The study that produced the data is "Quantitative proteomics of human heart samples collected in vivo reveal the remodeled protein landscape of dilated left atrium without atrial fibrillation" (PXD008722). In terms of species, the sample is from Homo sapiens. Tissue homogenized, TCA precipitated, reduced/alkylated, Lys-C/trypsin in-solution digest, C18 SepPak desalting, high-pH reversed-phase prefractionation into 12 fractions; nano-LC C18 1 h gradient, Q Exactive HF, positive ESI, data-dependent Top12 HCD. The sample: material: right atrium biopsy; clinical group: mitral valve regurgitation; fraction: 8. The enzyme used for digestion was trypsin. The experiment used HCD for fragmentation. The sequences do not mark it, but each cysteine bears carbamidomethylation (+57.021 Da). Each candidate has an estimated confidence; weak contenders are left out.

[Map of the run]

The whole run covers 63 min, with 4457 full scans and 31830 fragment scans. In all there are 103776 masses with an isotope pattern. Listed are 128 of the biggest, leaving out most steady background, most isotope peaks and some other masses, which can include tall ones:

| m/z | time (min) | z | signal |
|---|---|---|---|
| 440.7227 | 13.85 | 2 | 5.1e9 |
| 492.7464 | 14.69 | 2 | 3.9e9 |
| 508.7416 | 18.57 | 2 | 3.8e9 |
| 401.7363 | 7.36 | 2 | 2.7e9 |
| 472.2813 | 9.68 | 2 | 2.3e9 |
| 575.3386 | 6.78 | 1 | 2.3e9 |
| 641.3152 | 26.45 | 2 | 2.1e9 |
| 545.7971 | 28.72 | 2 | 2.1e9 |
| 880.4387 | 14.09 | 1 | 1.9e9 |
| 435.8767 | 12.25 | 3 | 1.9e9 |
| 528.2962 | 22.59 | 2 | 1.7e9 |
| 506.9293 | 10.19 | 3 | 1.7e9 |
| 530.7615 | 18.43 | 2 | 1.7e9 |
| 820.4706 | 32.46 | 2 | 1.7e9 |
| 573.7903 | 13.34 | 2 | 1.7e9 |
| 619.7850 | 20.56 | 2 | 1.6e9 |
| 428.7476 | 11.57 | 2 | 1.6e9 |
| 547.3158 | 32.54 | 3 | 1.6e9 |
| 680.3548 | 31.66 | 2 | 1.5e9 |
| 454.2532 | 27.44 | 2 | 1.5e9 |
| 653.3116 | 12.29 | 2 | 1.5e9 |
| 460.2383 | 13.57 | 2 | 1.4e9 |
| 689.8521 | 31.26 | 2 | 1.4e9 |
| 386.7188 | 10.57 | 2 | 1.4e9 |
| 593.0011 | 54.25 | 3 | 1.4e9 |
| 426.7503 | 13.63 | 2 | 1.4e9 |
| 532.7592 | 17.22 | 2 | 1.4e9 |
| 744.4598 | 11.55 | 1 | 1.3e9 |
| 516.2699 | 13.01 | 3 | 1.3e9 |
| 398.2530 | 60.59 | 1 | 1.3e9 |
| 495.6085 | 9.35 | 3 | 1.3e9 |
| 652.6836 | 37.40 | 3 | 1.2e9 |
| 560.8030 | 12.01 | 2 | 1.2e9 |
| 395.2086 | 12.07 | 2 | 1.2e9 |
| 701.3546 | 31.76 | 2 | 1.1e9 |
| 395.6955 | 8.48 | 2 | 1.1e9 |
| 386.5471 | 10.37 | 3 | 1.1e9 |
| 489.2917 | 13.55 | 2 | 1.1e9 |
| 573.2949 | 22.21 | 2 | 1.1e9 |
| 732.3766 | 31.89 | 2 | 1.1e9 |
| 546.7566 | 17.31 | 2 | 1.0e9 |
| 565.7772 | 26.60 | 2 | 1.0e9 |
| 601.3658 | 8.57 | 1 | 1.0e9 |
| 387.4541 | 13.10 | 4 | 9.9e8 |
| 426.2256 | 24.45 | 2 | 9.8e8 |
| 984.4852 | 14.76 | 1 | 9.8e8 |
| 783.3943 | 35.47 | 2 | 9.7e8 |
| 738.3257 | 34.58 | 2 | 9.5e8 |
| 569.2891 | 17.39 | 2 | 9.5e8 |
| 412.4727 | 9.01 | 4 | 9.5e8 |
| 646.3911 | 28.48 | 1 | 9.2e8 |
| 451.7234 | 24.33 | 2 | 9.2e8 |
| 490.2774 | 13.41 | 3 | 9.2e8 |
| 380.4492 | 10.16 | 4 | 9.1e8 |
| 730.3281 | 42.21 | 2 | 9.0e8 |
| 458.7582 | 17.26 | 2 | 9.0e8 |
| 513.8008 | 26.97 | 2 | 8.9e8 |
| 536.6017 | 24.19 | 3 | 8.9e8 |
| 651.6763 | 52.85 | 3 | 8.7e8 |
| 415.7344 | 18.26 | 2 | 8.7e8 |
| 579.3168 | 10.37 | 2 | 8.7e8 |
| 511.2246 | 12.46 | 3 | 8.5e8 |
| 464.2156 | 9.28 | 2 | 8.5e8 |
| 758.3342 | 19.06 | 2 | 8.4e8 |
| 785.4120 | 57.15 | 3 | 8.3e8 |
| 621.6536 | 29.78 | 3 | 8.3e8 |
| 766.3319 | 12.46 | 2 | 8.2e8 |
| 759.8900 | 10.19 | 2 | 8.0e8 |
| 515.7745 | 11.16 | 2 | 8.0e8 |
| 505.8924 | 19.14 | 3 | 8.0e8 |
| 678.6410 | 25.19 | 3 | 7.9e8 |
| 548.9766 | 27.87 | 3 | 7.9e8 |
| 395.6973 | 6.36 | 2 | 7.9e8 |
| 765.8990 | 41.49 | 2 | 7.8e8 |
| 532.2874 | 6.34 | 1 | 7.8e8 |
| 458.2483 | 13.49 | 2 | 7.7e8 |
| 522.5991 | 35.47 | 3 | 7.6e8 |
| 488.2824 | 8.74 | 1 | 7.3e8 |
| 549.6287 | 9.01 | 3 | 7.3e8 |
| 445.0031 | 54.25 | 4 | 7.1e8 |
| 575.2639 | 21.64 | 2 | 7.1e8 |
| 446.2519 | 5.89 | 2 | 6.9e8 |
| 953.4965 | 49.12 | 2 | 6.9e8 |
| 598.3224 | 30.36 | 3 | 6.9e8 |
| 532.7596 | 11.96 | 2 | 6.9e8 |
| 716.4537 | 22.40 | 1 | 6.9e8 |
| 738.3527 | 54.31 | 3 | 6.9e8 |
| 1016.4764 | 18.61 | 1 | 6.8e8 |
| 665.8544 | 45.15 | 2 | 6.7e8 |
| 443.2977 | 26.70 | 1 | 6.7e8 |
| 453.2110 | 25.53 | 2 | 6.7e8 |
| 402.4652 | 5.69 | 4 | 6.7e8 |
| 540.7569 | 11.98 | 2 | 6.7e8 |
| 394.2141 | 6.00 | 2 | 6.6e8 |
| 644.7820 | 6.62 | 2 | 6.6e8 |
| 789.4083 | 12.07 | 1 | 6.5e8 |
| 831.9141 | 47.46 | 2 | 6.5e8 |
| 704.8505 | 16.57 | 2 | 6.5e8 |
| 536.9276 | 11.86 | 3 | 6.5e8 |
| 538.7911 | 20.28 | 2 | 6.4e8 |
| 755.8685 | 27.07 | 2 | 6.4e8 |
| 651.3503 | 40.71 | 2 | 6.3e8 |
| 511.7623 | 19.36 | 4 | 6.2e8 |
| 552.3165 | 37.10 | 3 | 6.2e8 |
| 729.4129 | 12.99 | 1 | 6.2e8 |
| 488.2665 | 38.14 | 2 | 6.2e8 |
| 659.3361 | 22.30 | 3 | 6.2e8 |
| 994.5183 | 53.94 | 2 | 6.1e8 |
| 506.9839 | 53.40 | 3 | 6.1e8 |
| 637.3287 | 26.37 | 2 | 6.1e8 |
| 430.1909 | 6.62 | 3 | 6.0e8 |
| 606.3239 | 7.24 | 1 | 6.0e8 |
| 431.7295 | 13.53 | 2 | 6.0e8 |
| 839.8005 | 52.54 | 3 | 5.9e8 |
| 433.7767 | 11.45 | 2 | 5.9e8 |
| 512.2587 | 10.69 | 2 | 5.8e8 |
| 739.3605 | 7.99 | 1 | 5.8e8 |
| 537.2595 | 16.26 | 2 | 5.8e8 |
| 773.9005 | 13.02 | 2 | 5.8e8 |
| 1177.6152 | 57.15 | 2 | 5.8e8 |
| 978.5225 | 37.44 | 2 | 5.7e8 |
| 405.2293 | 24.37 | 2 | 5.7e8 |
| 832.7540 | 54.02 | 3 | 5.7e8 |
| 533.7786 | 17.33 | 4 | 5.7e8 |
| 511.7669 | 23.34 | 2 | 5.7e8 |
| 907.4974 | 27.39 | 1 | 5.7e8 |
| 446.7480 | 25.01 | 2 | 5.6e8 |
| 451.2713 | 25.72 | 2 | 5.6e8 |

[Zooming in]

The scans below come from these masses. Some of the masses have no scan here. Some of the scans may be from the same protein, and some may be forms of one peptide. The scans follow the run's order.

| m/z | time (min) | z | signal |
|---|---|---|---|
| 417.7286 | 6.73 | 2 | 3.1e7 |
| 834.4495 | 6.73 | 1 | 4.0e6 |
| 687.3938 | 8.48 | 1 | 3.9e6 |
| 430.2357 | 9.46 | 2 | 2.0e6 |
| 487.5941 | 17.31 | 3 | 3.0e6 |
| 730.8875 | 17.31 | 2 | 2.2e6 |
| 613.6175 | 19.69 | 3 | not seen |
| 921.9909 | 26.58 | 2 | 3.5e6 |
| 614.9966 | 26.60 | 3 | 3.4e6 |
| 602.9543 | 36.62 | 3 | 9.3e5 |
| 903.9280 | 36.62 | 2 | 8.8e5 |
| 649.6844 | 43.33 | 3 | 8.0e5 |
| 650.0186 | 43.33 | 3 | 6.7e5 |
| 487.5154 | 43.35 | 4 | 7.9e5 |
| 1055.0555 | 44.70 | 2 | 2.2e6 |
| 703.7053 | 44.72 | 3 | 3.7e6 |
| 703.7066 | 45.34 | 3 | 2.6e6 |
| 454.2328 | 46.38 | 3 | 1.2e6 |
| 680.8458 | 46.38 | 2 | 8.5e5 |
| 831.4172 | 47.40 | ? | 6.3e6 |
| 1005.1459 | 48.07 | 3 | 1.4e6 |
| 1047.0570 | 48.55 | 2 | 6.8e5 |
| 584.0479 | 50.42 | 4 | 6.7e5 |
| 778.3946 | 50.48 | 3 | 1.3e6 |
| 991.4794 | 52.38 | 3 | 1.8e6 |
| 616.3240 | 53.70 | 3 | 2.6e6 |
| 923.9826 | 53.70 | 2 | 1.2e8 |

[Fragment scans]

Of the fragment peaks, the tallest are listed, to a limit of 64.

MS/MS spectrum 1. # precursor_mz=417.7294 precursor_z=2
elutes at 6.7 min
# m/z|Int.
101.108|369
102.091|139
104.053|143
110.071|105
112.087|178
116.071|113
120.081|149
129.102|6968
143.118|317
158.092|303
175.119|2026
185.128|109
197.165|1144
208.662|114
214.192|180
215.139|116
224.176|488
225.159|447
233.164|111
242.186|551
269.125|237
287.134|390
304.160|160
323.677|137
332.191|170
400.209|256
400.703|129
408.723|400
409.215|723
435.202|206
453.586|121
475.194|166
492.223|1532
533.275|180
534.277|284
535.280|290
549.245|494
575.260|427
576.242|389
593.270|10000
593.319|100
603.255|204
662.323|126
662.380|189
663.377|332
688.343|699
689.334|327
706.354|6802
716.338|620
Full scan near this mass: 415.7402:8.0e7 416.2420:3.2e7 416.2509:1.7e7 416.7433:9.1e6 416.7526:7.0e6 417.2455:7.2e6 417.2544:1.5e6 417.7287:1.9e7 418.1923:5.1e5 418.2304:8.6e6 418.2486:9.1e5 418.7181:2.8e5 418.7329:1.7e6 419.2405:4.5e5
Shortlist: {"KLTGMER": 0.99}
Annotated peaks:
y1 175.119
y2 304.160
y3 435.202
y4 492.223
y5 593.270
y6 706.354
b2 242.186
y1-NH3 158.092
y2-NH3 287.134
y4-NH3 475.194
y5-H2O 575.260
y5-NH3 576.242
y6-H2O 688.343
y6-NH3 689.334
b2-H2O 224.176
b2-NH3 225.159
a1 101.108
a2 214.192
prec-H2O++ 408.723
prec-NH3++ 409.215
int. LT 215.139
imm(M) 104.053
imm(R-NH3) 112.087

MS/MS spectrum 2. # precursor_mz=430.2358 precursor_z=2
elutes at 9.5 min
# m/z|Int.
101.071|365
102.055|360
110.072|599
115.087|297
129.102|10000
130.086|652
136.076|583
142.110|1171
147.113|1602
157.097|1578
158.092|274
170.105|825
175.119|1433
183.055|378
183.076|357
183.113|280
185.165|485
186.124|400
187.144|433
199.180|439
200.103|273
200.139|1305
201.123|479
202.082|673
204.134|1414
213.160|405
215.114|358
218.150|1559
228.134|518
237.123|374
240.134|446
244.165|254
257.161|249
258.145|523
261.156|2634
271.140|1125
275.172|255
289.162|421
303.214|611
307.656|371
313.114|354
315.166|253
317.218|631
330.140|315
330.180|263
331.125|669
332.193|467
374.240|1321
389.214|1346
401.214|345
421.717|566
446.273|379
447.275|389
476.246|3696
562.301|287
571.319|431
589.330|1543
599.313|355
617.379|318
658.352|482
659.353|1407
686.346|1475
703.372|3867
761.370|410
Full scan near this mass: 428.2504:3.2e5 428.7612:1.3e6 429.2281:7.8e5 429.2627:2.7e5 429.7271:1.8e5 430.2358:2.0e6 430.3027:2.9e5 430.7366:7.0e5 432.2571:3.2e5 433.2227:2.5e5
Shortlist: {"GVNLSGGQK": 0.99}
Annotated peaks:
y1 147.113
y2 275.172
y3 332.193
y4 389.214
y5 476.246
y6 589.330
y7 703.372
b2 157.097
b3 271.140
y1-NH3 130.086
y2-H2O 257.161
y2-NH3 258.145
y3-NH3 315.166
y6-H2O 571.319
y7-NH3 686.346
a2 129.102
prec-NH3++ 421.717
int. LS-H2O 183.113
int. NL-CO 200.139
int. LS 201.123
int. SGG 202.082
int. NL 228.134
int. SGGQ 330.140
imm(Q) 101.071

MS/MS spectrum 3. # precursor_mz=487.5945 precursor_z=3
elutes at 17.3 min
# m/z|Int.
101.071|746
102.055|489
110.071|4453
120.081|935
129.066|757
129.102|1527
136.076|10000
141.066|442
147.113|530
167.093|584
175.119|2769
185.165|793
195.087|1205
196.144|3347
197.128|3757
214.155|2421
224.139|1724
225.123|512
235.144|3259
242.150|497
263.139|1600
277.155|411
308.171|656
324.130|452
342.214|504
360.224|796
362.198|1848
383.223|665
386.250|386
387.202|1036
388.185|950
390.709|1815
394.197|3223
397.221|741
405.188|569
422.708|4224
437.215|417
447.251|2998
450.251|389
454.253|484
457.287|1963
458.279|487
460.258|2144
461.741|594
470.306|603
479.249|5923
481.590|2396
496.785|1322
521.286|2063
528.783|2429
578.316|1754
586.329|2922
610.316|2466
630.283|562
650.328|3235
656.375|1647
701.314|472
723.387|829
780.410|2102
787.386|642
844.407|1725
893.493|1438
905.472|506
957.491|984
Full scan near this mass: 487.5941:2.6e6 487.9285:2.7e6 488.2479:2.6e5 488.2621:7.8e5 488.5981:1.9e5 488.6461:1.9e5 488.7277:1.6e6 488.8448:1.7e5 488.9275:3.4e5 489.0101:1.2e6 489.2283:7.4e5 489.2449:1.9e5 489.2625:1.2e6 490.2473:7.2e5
Shortlist: {"QLYVLGHEAM(+15.99)KR": 0.99}
Annotated peaks:
y1 175.119
y3 450.251
y4 521.286
y5 650.328
y6 787.386
y6++ 394.197
y7 844.407
y7++ 422.708
y8 957.491
y8++ 479.249
y9++ 528.783
y10++ 610.316
b2 242.150
y3-CH4SO 386.250
y4-CH4SO 457.287
y5-CH4SO 586.329
y6-CH4SO 723.387
y6-CH4SO++ 362.198
y7-CH4SO 780.410
y7-CH4SO++ 390.709
y8-CH4SO 893.493
y8-CH4SO++ 447.251
y9-CH4SO++ 496.785
y10-CH4SO++ 578.316
b2-H2O 224.139
b2-NH3 225.123
b3-H2O 387.202
b3-NH3 388.185
b6-H2O 656.375
b7-H2O++ 397.221
b8-H2O++ 461.741
a1 101.071
a2 214.155
prec-H2O+++ 481.590
int. GH-CO 167.093
int. GH 195.087
int. YV-CO 235.144
int. YV 263.139
int. LY 277.155
int. LGH 308.171
int. GHE 324.130
int. LGHE 437.215
imm(E) 102.055
imm(H) 110.071
imm(Y) 136.076

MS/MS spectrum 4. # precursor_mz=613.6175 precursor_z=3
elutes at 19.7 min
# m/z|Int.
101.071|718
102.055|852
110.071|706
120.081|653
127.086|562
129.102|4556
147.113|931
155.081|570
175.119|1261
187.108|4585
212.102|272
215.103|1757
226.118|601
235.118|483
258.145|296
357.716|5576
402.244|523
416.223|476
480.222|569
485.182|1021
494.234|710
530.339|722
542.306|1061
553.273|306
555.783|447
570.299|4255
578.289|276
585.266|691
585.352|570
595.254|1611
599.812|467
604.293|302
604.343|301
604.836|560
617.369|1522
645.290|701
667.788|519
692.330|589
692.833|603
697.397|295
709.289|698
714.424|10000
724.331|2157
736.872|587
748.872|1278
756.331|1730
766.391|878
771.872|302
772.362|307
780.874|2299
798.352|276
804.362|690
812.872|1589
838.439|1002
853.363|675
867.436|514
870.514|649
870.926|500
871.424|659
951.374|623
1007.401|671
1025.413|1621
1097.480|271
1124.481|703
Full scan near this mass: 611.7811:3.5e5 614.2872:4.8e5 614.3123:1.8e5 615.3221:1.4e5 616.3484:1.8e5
Shortlist: {"DVILREM(+15.99)QENDASM(+15.99)R": 0.90}
Annotated peaks:
y1 175.119
y4 480.222
y5 595.254
y6 709.289
y12++ 756.331
y13++ 812.872
b2 215.103
y4-CH4SO 416.223
y6-CH4SO 645.290
y12-CH4SO++ 724.331
y13-CH4SO++ 780.874
y13-NH3++ 804.362
a2 187.108
imm(Q) 101.071
imm(E) 102.055

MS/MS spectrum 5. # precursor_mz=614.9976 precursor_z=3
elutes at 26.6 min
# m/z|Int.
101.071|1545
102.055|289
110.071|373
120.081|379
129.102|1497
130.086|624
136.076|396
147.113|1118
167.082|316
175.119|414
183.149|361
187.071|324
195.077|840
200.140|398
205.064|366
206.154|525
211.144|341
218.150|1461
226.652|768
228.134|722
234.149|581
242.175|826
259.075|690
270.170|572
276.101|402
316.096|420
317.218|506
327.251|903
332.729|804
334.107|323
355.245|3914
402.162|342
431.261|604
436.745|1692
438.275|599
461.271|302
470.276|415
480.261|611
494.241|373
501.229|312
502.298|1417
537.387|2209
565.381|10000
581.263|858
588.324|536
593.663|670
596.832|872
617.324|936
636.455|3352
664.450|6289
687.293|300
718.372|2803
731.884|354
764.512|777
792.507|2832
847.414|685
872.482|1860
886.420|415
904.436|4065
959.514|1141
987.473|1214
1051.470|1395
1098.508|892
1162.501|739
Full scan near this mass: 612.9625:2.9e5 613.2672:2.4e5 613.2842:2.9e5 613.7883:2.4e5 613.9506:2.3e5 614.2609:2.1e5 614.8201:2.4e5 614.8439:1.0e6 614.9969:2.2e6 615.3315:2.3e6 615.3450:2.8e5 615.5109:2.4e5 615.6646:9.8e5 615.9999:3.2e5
Shortlist: {"RVVPLVQM(+15.99)GETDANVAK": 0.99}
Annotated peaks:
y1 147.113
y2 218.150
y3 317.218
y4 431.261
y5 502.298
y6 617.324
y7 718.372
y8 847.414
y9 904.436
y10 1051.470
b3 355.245
b4++ 226.652
b5 565.381
b6 664.450
b6++ 332.729
b7 792.507
b8++ 470.276
y1-H2O 129.102
y1-NH3 130.086
y2-H2O 200.140
y9-H2O 886.420
y10-CH4SO 987.473
y11-NH3 1162.501
y11-H2O++ 581.263
b2-NH3++ 120.081
b8-H2O++ 461.271
a3 327.251
a5 537.387
a6 636.455
a7 764.512
prec-CH4SO+++ 593.663
int. PL-CO 183.149
int. GE 187.071
int. M(+15.99)G 205.064
int. PL 211.144
int. VQ 228.134
int. QM(+15.99) 276.101
int. M(+15.99)GE-H2O 316.096
int. M(+15.99)GE 334.107
int. TDAN 402.162
imm(Q) 101.071
imm(E) 102.055

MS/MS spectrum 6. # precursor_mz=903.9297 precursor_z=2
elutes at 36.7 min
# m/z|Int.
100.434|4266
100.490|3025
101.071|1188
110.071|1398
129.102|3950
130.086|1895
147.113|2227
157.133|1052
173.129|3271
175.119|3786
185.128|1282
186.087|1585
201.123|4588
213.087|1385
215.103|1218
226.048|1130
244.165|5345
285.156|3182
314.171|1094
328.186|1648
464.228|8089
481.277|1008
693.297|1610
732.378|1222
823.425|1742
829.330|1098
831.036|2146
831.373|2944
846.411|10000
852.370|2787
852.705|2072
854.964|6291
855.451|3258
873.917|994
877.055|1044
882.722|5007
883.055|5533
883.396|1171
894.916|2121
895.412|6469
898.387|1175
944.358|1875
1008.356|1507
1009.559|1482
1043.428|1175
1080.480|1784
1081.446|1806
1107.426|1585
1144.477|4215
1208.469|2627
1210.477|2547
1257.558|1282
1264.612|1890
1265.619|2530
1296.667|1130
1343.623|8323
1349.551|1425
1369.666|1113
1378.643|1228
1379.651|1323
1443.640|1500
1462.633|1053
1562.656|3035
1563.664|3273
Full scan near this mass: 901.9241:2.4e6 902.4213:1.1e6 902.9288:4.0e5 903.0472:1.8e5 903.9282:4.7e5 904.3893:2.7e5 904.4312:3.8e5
Shortlist: {"DVILREMQENDASMR": 0.99}
Annotated peaks:
y1 175.119
y4 464.228
y6 693.297
y9 1081.446
y10 1210.477
y14++ 846.411
b2 215.103
b3 328.186
b11 1343.623
y11-NH3 1349.551
y12-NH3 1462.633
prec-H2O++ 894.916
prec-NH3++ 895.412
imm(Q) 101.071

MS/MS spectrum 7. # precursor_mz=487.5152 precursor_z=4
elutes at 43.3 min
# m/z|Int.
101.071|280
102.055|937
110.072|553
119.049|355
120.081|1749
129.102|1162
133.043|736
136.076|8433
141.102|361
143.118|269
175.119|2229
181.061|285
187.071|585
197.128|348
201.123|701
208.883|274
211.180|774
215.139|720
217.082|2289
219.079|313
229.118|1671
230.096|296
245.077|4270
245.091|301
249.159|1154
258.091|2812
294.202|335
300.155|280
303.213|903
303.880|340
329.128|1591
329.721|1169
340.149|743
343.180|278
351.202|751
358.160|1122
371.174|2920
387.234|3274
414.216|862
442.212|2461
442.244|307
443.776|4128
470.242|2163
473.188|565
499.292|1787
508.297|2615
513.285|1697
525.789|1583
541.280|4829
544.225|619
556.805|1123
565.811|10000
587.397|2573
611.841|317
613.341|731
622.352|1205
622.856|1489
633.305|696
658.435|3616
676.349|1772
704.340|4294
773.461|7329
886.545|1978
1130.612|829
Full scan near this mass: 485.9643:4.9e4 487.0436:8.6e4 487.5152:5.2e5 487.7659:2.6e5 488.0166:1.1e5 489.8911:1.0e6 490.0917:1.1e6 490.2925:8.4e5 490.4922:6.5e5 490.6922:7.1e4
Shortlist: {"APCIVYIDEIDAVGKKR": 0.99}
Annotated peaks:
y1 175.119
y2 303.213
y5 587.397
y5++ 294.202
y6 658.435
y6++ 329.721
y7 773.461
y7++ 387.234
y8 886.545
y8++ 443.776
y9++ 508.297
y10 1130.612
y10++ 565.811
y11++ 622.352
b3 329.128
b4 442.212
b5 541.280
b6 704.340
y9-H2O++ 499.292
y10-H2O++ 556.805
a2 141.102
a4 414.216
a5 513.285
a6 676.349
int. DA 187.071
int. ID-CO 201.123
int. DE-CO 217.082
int. ID 229.118
int. PC-CO 230.096
int. DE 245.077
int. PC 258.091
int. IDA 300.155
int. IDE-H2O 340.149
int. IDE 358.160
int. PCI 371.174
int. PCIV 470.242
int. DEID 473.188
int. PCIVY 633.305
imm(E) 102.055
imm(C(cam)) 133.043
imm(Y) 136.076
y11++ M+1 622.856

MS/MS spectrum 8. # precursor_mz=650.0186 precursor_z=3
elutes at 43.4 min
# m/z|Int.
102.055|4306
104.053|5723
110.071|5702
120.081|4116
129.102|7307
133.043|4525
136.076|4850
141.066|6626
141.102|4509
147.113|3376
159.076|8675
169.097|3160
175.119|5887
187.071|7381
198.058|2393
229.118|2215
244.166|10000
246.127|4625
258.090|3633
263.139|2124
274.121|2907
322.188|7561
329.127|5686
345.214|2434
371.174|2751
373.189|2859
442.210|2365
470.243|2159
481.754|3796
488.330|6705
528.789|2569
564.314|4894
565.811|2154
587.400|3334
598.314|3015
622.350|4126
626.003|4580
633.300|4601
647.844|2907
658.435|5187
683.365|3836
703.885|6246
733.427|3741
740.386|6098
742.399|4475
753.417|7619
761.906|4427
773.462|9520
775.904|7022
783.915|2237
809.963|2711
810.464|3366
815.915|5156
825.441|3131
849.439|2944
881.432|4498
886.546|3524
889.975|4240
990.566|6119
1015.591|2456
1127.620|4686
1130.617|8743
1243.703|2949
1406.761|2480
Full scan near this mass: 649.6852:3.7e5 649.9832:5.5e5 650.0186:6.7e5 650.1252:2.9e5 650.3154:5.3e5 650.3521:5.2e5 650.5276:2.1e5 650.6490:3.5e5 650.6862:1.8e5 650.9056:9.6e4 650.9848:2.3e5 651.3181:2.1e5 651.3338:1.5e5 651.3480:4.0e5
Shortlist: {"APCIVYIDEIDAVGKKR picked at isotope +1": 0.99}
Annotated peaks:
y1 175.119
y4 488.330
y5 587.400
y6 658.435
y7 773.462
y8 886.546
y9 1015.591
y10 1130.617
y10++ 565.811
y11 1243.703
y11++ 622.350
y12 1406.761
y12++ 703.885
y13++ 753.417
y14++ 809.963
y15++ 889.975
y16+++ 626.003
b2 169.097
b3 329.127
b4 442.210
a2 141.102
int. PCI 371.174
int. CIV 373.189
int. PCIV 470.243
imm(E) 102.055
imm(C(cam)) 133.043
imm(Y) 136.076
y14++ M+1 810.464

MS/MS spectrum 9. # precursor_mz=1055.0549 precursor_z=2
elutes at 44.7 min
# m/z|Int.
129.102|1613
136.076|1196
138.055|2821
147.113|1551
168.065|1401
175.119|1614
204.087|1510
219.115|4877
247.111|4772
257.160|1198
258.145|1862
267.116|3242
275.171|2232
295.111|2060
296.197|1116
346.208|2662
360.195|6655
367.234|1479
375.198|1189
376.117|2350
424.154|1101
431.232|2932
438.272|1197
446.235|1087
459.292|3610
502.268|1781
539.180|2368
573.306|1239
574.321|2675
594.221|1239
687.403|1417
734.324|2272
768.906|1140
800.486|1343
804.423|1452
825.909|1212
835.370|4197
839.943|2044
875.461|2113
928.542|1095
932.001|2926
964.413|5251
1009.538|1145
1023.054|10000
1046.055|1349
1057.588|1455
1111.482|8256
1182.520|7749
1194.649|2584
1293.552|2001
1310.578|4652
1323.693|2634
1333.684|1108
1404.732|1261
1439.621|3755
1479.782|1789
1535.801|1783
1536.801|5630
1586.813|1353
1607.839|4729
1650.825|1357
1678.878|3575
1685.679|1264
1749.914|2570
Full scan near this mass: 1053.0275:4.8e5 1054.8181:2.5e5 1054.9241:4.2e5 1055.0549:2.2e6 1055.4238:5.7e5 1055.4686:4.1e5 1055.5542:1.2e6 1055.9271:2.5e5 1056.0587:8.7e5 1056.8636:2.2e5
Shortlist: {"M(+15.99)VLAAAGGVEHQ(+0.98)QLLDLAQK": 0.90, "M(+15.99)VLAAAGGVEHQQ(+0.98)LLDLAQK": 0.05}
Too few site-determining ions to place the modification firmly.
Annotated peaks, assuming the first:
y1 147.113
y2 275.171
y3 346.208
y4 459.292
y5 574.321
y6 687.403
y7 800.486
y8 928.542
y9 1057.588
y10 1194.649
y11 1323.693
y13 1479.782
y14 1536.801
y14++ 768.906
y15 1607.839
y15++ 804.423
y16 1678.878
y16++ 839.943
y17 1749.914
y17++ 875.461
y18++ 932.001
b2 247.111
b3 360.195
b4 431.232
b5 502.268
b6 573.306
b15 1535.801
b16 1650.825
b16++ 825.909
y1-H2O 129.102
y2-H2O 257.160
y2-NH3 258.145
b3-CH4SO 296.197
b4-CH4SO 367.234
b5-CH4SO 438.272
b16-CH4SO 1586.813
a2 219.115
prec-CH4SO++ 1023.054
prec-H2O++ 1046.055

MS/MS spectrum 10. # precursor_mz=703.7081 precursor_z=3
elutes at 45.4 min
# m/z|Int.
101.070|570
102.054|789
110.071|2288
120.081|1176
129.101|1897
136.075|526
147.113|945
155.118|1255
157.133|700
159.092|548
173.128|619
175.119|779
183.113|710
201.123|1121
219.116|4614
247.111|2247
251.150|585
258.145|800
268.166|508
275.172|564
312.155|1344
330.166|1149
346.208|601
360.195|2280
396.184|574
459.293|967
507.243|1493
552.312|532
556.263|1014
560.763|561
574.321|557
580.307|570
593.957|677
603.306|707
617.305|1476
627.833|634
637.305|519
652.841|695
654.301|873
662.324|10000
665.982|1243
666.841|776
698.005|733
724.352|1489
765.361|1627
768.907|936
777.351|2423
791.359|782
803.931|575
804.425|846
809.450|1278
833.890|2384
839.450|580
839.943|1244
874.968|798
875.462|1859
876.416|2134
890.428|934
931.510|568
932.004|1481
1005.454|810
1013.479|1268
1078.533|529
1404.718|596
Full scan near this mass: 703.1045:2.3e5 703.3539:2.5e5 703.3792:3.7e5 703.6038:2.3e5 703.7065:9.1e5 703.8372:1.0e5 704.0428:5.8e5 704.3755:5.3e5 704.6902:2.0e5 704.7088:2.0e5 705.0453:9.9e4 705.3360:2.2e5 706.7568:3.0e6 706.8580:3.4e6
The same neutral mass as scan 9, in a different charge state. A modification may sit on another residue here, which would move the fragments between the two sites. Recurring here: scan 9's y3, y4, y5, y14++, y15++, y16++, y17++ and y18++.
Shortlist: {"M(+15.99)VLAAAGGVEHQQ(+0.98)LLDLAQK": 0.50, "M(+15.99)VLAAAGGVEHQ(+0.98)QLLDLAQK": 0.45}
Too few site-determining ions to place the modification firmly.
Annotated peaks, assuming the first:
y1 147.113
y2 275.172
y3 346.208
y4 459.293
y5 574.321
y14++ 768.907
y15++ 804.425
y16++ 839.943
y17++ 875.462
y18++ 932.004
b2 247.111
b3 360.195
y1-H2O 129.101
y2-NH3 258.145
b2-CH4SO 183.113
a2 219.116
imm(Q) 101.070
imm(E) 102.054
imm(H) 110.071

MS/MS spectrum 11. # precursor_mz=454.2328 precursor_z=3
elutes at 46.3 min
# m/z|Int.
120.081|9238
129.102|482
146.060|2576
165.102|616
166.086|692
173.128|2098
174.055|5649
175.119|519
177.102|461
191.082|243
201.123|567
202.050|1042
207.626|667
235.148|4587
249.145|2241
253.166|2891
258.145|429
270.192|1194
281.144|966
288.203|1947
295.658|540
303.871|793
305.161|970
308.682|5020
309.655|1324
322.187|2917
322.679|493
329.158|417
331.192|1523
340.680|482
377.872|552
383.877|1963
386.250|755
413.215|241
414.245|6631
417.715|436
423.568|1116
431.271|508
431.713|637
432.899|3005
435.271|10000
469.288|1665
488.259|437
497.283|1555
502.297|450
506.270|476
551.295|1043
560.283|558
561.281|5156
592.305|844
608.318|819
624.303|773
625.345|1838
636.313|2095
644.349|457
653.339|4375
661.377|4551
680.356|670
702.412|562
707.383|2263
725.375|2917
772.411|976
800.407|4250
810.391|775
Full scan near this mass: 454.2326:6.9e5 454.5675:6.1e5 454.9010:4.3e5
Shortlist: {"IRSGM(+15.99)FW(+31.99)LRF": 0.90}
Annotated peaks:
y1 166.086
y2 322.187
y3 435.271
y4 653.339
y5 800.407
y9++ 624.303
b2 270.192
b4 414.245
b4++ 207.626
b5 561.281
b5++ 281.144
y2-NH3 305.161
y4-NH3 636.313
y9-CH4SO++ 592.305
b2-NH3 253.166
b5-CH4SO 497.283
b6-CH4SO 644.349
a4 386.250
prec-CH4SO+++ 432.899
int. W(+31.99)LR 488.259
imm(F) 120.081

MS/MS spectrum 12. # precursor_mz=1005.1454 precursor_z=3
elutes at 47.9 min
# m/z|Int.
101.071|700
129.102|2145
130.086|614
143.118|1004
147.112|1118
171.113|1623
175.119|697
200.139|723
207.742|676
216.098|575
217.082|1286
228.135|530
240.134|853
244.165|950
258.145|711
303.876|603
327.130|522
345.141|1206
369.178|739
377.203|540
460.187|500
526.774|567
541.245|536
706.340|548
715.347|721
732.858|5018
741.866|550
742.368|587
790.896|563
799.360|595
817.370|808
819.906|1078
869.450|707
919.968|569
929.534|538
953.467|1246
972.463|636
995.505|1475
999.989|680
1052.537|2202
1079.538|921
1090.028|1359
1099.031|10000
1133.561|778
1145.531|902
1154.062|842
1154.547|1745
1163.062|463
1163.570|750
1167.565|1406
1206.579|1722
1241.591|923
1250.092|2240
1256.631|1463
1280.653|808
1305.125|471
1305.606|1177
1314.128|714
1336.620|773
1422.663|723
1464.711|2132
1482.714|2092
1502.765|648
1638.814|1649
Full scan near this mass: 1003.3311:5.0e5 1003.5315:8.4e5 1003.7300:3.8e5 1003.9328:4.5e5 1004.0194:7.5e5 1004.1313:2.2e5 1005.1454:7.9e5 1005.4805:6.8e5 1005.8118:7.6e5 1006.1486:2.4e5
Shortlist: {"VASEQSSQPTCTVGVW(+15.99)IDVGSRFETEK": 0.90}
Annotated peaks:
y1 147.112
y3 377.203
y8 953.467
y9 1052.537
y9++ 526.774
y10 1167.565
y11 1280.653
y12 1482.714
y12++ 741.866
y14 1638.814
y14++ 819.906
y15++ 869.450
y16++ 919.968
y17++ 999.989
y19++ 1099.031
y20++ 1163.062
y21++ 1206.579
y22++ 1250.092
y23++ 1314.128
b2 171.113
b3 258.145
b8 817.370
y1-H2O 129.102
y1-NH3 130.086
y12-H2O 1464.711
y12-H2O++ 732.858
y19-H2O++ 1090.028
y20-H2O++ 1154.062
y20-NH3++ 1154.547
y22-NH3++ 1241.591
y23-H2O++ 1305.125
y23-NH3++ 1305.606
b3-H2O 240.134
b4-H2O 369.178
b8-H2O 799.360
a2 143.118
int. QS 216.098
int. SE 217.082
int. SEQ-H2O 327.130
int. SEQ 345.141
int. PTCT 460.187
imm(Q) 101.071
y12++ M+1 742.368
y20++ M+1 1163.570

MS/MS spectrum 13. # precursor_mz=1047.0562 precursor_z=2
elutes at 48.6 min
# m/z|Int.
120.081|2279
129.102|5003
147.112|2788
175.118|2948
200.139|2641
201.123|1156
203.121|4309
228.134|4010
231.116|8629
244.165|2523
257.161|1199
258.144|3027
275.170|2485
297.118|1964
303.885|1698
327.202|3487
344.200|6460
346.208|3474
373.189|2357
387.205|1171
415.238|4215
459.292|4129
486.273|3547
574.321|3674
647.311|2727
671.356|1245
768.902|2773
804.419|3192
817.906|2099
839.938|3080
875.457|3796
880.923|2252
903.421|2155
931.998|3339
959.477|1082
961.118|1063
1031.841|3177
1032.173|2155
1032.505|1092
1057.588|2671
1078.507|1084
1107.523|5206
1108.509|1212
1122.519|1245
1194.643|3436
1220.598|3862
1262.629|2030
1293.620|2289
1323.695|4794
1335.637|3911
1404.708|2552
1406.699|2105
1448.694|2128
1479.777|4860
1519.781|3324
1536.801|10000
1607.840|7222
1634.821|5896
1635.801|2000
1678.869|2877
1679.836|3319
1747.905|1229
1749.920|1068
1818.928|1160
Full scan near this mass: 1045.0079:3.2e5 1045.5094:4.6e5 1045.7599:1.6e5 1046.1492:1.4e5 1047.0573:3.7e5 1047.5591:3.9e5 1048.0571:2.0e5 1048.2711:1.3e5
Relative to scan 9, the neutral mass is about 16.00 Da lighter. The peaks in common include scan 9's y14++, y15, y15++, y16, y16++, y17, y17++ and y18++. Moved by the same mass: that scan's b2 to 231.116, b3 to 344.200, b4 to 415.238, b5 to 486.273, b15 to 1519.781.
Shortlist: {"MVLAAAGGVEHQQ(+0.98)LLDLAQK": 0.55, "MVLAAAGGVEHQ(+0.98)QLLDLAQK": 0.45}
Too few site-determining ions to place the modification firmly.
Annotated peaks, assuming the first:
y1 147.112
y2 275.170
y3 346.208
y4 459.292
y5 574.321
y9 1057.588
y10 1194.643
y11 1323.695
y13 1479.777
y14 1536.801
y14++ 768.902
y15 1607.840
y15++ 804.419
y16 1678.869
y16++ 839.938
y17 1749.920
y17++ 875.457
y18++ 931.998
b2 231.116
b3 344.200
b4 415.238
b5 486.273
b8 671.356
b13 1293.620
b13++ 647.311
b14 1406.699
b15 1519.781
b16 1634.821
b16++ 817.906
b17 1747.905
b18 1818.928
y1-H2O 129.102
y2-H2O 257.161
y2-NH3 258.144
a2 203.121
int. LAAA 327.202

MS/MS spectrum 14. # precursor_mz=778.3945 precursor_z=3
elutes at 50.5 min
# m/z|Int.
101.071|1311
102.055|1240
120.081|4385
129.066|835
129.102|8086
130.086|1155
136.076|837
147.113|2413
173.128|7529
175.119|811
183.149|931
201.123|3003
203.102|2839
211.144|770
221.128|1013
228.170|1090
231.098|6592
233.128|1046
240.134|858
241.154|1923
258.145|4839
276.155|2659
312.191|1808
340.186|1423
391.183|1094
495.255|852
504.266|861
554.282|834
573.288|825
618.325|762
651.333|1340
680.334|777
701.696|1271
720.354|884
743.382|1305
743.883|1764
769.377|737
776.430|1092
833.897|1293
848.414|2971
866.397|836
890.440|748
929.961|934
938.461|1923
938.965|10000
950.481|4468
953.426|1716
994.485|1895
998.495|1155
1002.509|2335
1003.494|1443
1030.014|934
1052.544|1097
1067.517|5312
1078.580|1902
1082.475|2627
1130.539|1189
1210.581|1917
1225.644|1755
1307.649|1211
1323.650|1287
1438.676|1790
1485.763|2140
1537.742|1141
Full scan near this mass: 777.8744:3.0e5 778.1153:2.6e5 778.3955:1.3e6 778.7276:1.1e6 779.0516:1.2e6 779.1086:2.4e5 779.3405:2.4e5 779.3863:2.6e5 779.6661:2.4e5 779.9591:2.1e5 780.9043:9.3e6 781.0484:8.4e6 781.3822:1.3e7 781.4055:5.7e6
Shortlist: {"TEVKDFQPYFKGEIFLDEK": 0.99}
Annotated peaks:
y1 147.113
y2 276.155
y3 391.183
y4 504.266
y5 651.333
y8 950.481
y9 1078.580
y10 1225.644
y12 1485.763
y12++ 743.382
y15++ 938.461
y16++ 1002.509
y17+++ 701.696
b2 231.098
b5 573.288
b6 720.354
b7 848.414
y1-H2O 129.102
y1-NH3 130.086
y2-H2O 258.145
a2 203.102
imm(Q) 101.071
imm(E) 102.055
imm(F) 120.081
imm(Y) 136.076
y12++ M+1 743.883

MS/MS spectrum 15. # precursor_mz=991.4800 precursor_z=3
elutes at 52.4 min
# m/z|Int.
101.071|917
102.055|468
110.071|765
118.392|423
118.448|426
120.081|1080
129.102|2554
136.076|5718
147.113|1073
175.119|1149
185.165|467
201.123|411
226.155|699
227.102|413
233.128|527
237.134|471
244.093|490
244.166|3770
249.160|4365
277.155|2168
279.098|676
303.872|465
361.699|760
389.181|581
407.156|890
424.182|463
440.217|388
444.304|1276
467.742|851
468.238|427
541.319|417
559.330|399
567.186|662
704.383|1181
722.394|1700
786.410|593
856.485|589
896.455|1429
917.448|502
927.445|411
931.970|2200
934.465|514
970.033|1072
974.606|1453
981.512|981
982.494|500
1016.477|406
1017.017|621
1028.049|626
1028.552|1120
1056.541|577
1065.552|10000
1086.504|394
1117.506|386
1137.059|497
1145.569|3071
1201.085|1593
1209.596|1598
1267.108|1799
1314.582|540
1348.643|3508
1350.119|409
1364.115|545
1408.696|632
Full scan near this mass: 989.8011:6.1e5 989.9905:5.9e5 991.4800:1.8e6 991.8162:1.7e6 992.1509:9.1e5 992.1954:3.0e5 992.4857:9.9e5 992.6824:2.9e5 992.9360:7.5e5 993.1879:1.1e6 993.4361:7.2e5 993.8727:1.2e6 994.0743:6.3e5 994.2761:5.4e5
Shortlist: {"YIYDQCPAVAGYGPIEQLPDYN(+0.98)RIR": 0.98}
Annotated peaks:
y1 175.119
y3 444.304
y4 559.330
y5 722.394
y5++ 361.699
y7 934.465
y7++ 467.742
y13++ 786.410
y15++ 896.455
y16++ 931.970
y17++ 981.512
y18++ 1017.017
y19++ 1065.552
y20++ 1145.569
y21++ 1209.596
y22++ 1267.108
y23++ 1348.643
b2 277.155
b3 440.217
y4-H2O 541.319
y7-NH3 917.448
y19-H2O++ 1056.541
y20-NH3++ 1137.059
y21-NH3++ 1201.085
a2 249.160
int. DQ 244.093
int. YD 279.098
int. YDQ 407.156
int. YDQC 567.186
imm(Q) 101.071
imm(E) 102.055
imm(Y) 136.076

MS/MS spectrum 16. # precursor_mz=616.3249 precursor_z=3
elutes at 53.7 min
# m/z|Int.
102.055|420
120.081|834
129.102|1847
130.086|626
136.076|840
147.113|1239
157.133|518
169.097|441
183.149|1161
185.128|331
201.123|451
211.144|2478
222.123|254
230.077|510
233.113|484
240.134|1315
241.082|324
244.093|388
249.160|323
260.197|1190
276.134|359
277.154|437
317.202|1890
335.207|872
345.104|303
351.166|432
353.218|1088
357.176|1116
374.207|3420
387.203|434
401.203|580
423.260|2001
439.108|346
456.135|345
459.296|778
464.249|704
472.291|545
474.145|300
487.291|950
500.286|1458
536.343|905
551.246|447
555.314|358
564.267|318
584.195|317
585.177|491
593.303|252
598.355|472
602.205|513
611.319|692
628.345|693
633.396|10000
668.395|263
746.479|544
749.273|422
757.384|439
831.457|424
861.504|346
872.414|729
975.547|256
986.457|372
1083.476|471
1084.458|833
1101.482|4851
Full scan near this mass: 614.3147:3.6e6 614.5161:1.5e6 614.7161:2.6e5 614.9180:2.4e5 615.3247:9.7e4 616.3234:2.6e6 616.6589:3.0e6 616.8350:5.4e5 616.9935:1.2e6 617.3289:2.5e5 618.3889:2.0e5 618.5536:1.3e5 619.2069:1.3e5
Shortlist: {"(-17.03)-QKLFQEDNDIPLYLK": 0.99}
Annotated peaks:
y1 147.113
y2 260.197
y3 423.260
y4 536.343
y5 633.396
y5++ 317.202
y6 746.479
y7 861.504
y8 975.547
b2 240.134
b3 353.218
b4 500.286
b5 628.345
b6 757.384
b7 872.414
b8 986.457
b9 1101.482
b9++ 551.246
y1-H2O 129.102
y1-NH3 130.086
b2-H2O 222.123
b3-H2O 335.207
b5-NH3 611.319
b9-H2O 1083.476
b9-NH3 1084.458
a4 472.291
int. IP-CO 183.149
int. IP 211.144
int. DN 230.077
int. LY-CO 249.160
int. FQ 276.134
int. LY 277.154
int. DND 345.104
int. PLY 374.207
int. EDND 474.145
int. IPLY 487.291
imm(E) 102.055
imm(F) 120.081
imm(Y) 136.076

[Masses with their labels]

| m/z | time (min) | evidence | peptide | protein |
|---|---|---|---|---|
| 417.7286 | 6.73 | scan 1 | KLTGMER | SPTBN1 |
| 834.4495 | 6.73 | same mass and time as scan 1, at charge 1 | KLTGMER | SPTBN1 |
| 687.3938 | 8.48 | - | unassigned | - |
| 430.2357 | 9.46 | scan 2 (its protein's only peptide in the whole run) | GVNLSGGQK | ABCC1 (rests on one peptide) |
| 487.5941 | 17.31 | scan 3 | QLYVLGHEAM(+15.99)KR | UBA1 |
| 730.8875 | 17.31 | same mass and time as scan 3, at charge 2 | QLYVLGHEAM(+15.99)KR | UBA1 |
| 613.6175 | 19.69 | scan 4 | DVILREM(+15.99)QENDASM(+15.99)R | UQCRC1 |
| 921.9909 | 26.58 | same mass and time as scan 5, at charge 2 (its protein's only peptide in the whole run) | RVVPLVQM(+15.99)GETDANVAK | MMAB (rests on one peptide) |
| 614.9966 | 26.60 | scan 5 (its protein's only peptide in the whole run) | RVVPLVQM(+15.99)GETDANVAK | MMAB (rests on one peptide) |
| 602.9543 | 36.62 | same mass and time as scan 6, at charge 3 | DVILREMQENDASMR | UQCRC1 |
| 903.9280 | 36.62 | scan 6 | DVILREMQENDASMR | UQCRC1 |
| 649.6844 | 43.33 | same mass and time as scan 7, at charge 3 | APCIVYIDEIDAVGKKR | SPG7 |
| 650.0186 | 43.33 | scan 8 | APCIVYIDEIDAVGKKR picked at isotope +1 | SPG7 |
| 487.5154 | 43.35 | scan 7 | APCIVYIDEIDAVGKKR | SPG7 |
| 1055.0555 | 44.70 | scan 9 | M(+15.99)VLAAAGGVEHQ(+0.98)QLLDLAQK (site uncertain) | UQCRC1 |
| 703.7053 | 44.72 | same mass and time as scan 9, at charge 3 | M(+15.99)VLAAAGGVEHQ(+0.98)QLLDLAQK (site uncertain) | UQCRC1 |
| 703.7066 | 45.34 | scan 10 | M(+15.99)VLAAAGGVEHQQ(+0.98)LLDLAQK (site uncertain) | UQCRC1 |
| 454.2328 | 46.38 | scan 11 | IRSGM(+15.99)FW(+31.99)LRF | UQCRC1 |
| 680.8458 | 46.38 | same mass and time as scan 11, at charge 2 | IRSGM(+15.99)FW(+31.99)LRF | UQCRC1 |
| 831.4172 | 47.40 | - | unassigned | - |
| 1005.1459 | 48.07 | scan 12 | VASEQSSQPTCTVGVW(+15.99)IDVGSRFETEK | UQCRC1 |
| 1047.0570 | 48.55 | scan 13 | MVLAAAGGVEHQQ(+0.98)LLDLAQK (site uncertain) | UQCRC1 |
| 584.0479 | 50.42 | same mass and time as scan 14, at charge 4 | TEVKDFQPYFKGEIFLDEK | PRXL2A |
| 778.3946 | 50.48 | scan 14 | TEVKDFQPYFKGEIFLDEK | PRXL2A |
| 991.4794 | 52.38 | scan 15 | YIYDQCPAVAGYGPIEQLPDYN(+0.98)RIR | UQCRC1 |
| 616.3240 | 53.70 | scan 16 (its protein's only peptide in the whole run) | (-17.03)-QKLFQEDNDIPLYLK | COX7A1 (rests on one peptide) |
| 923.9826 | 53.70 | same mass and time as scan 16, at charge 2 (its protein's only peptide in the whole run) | (-17.03)-QKLFQEDNDIPLYLK | COX7A1 (rests on one peptide) |

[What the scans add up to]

- Scans 4, 6, 9, 10, 11, 12, 13 and 15: 5 peptides of Cytochrome b-c1 complex subunit 1, mitochondrial (UQCRC1, P31930). These scans cover residues 59-85, 166-180, 229-248 and 448-480 of its 480 residues.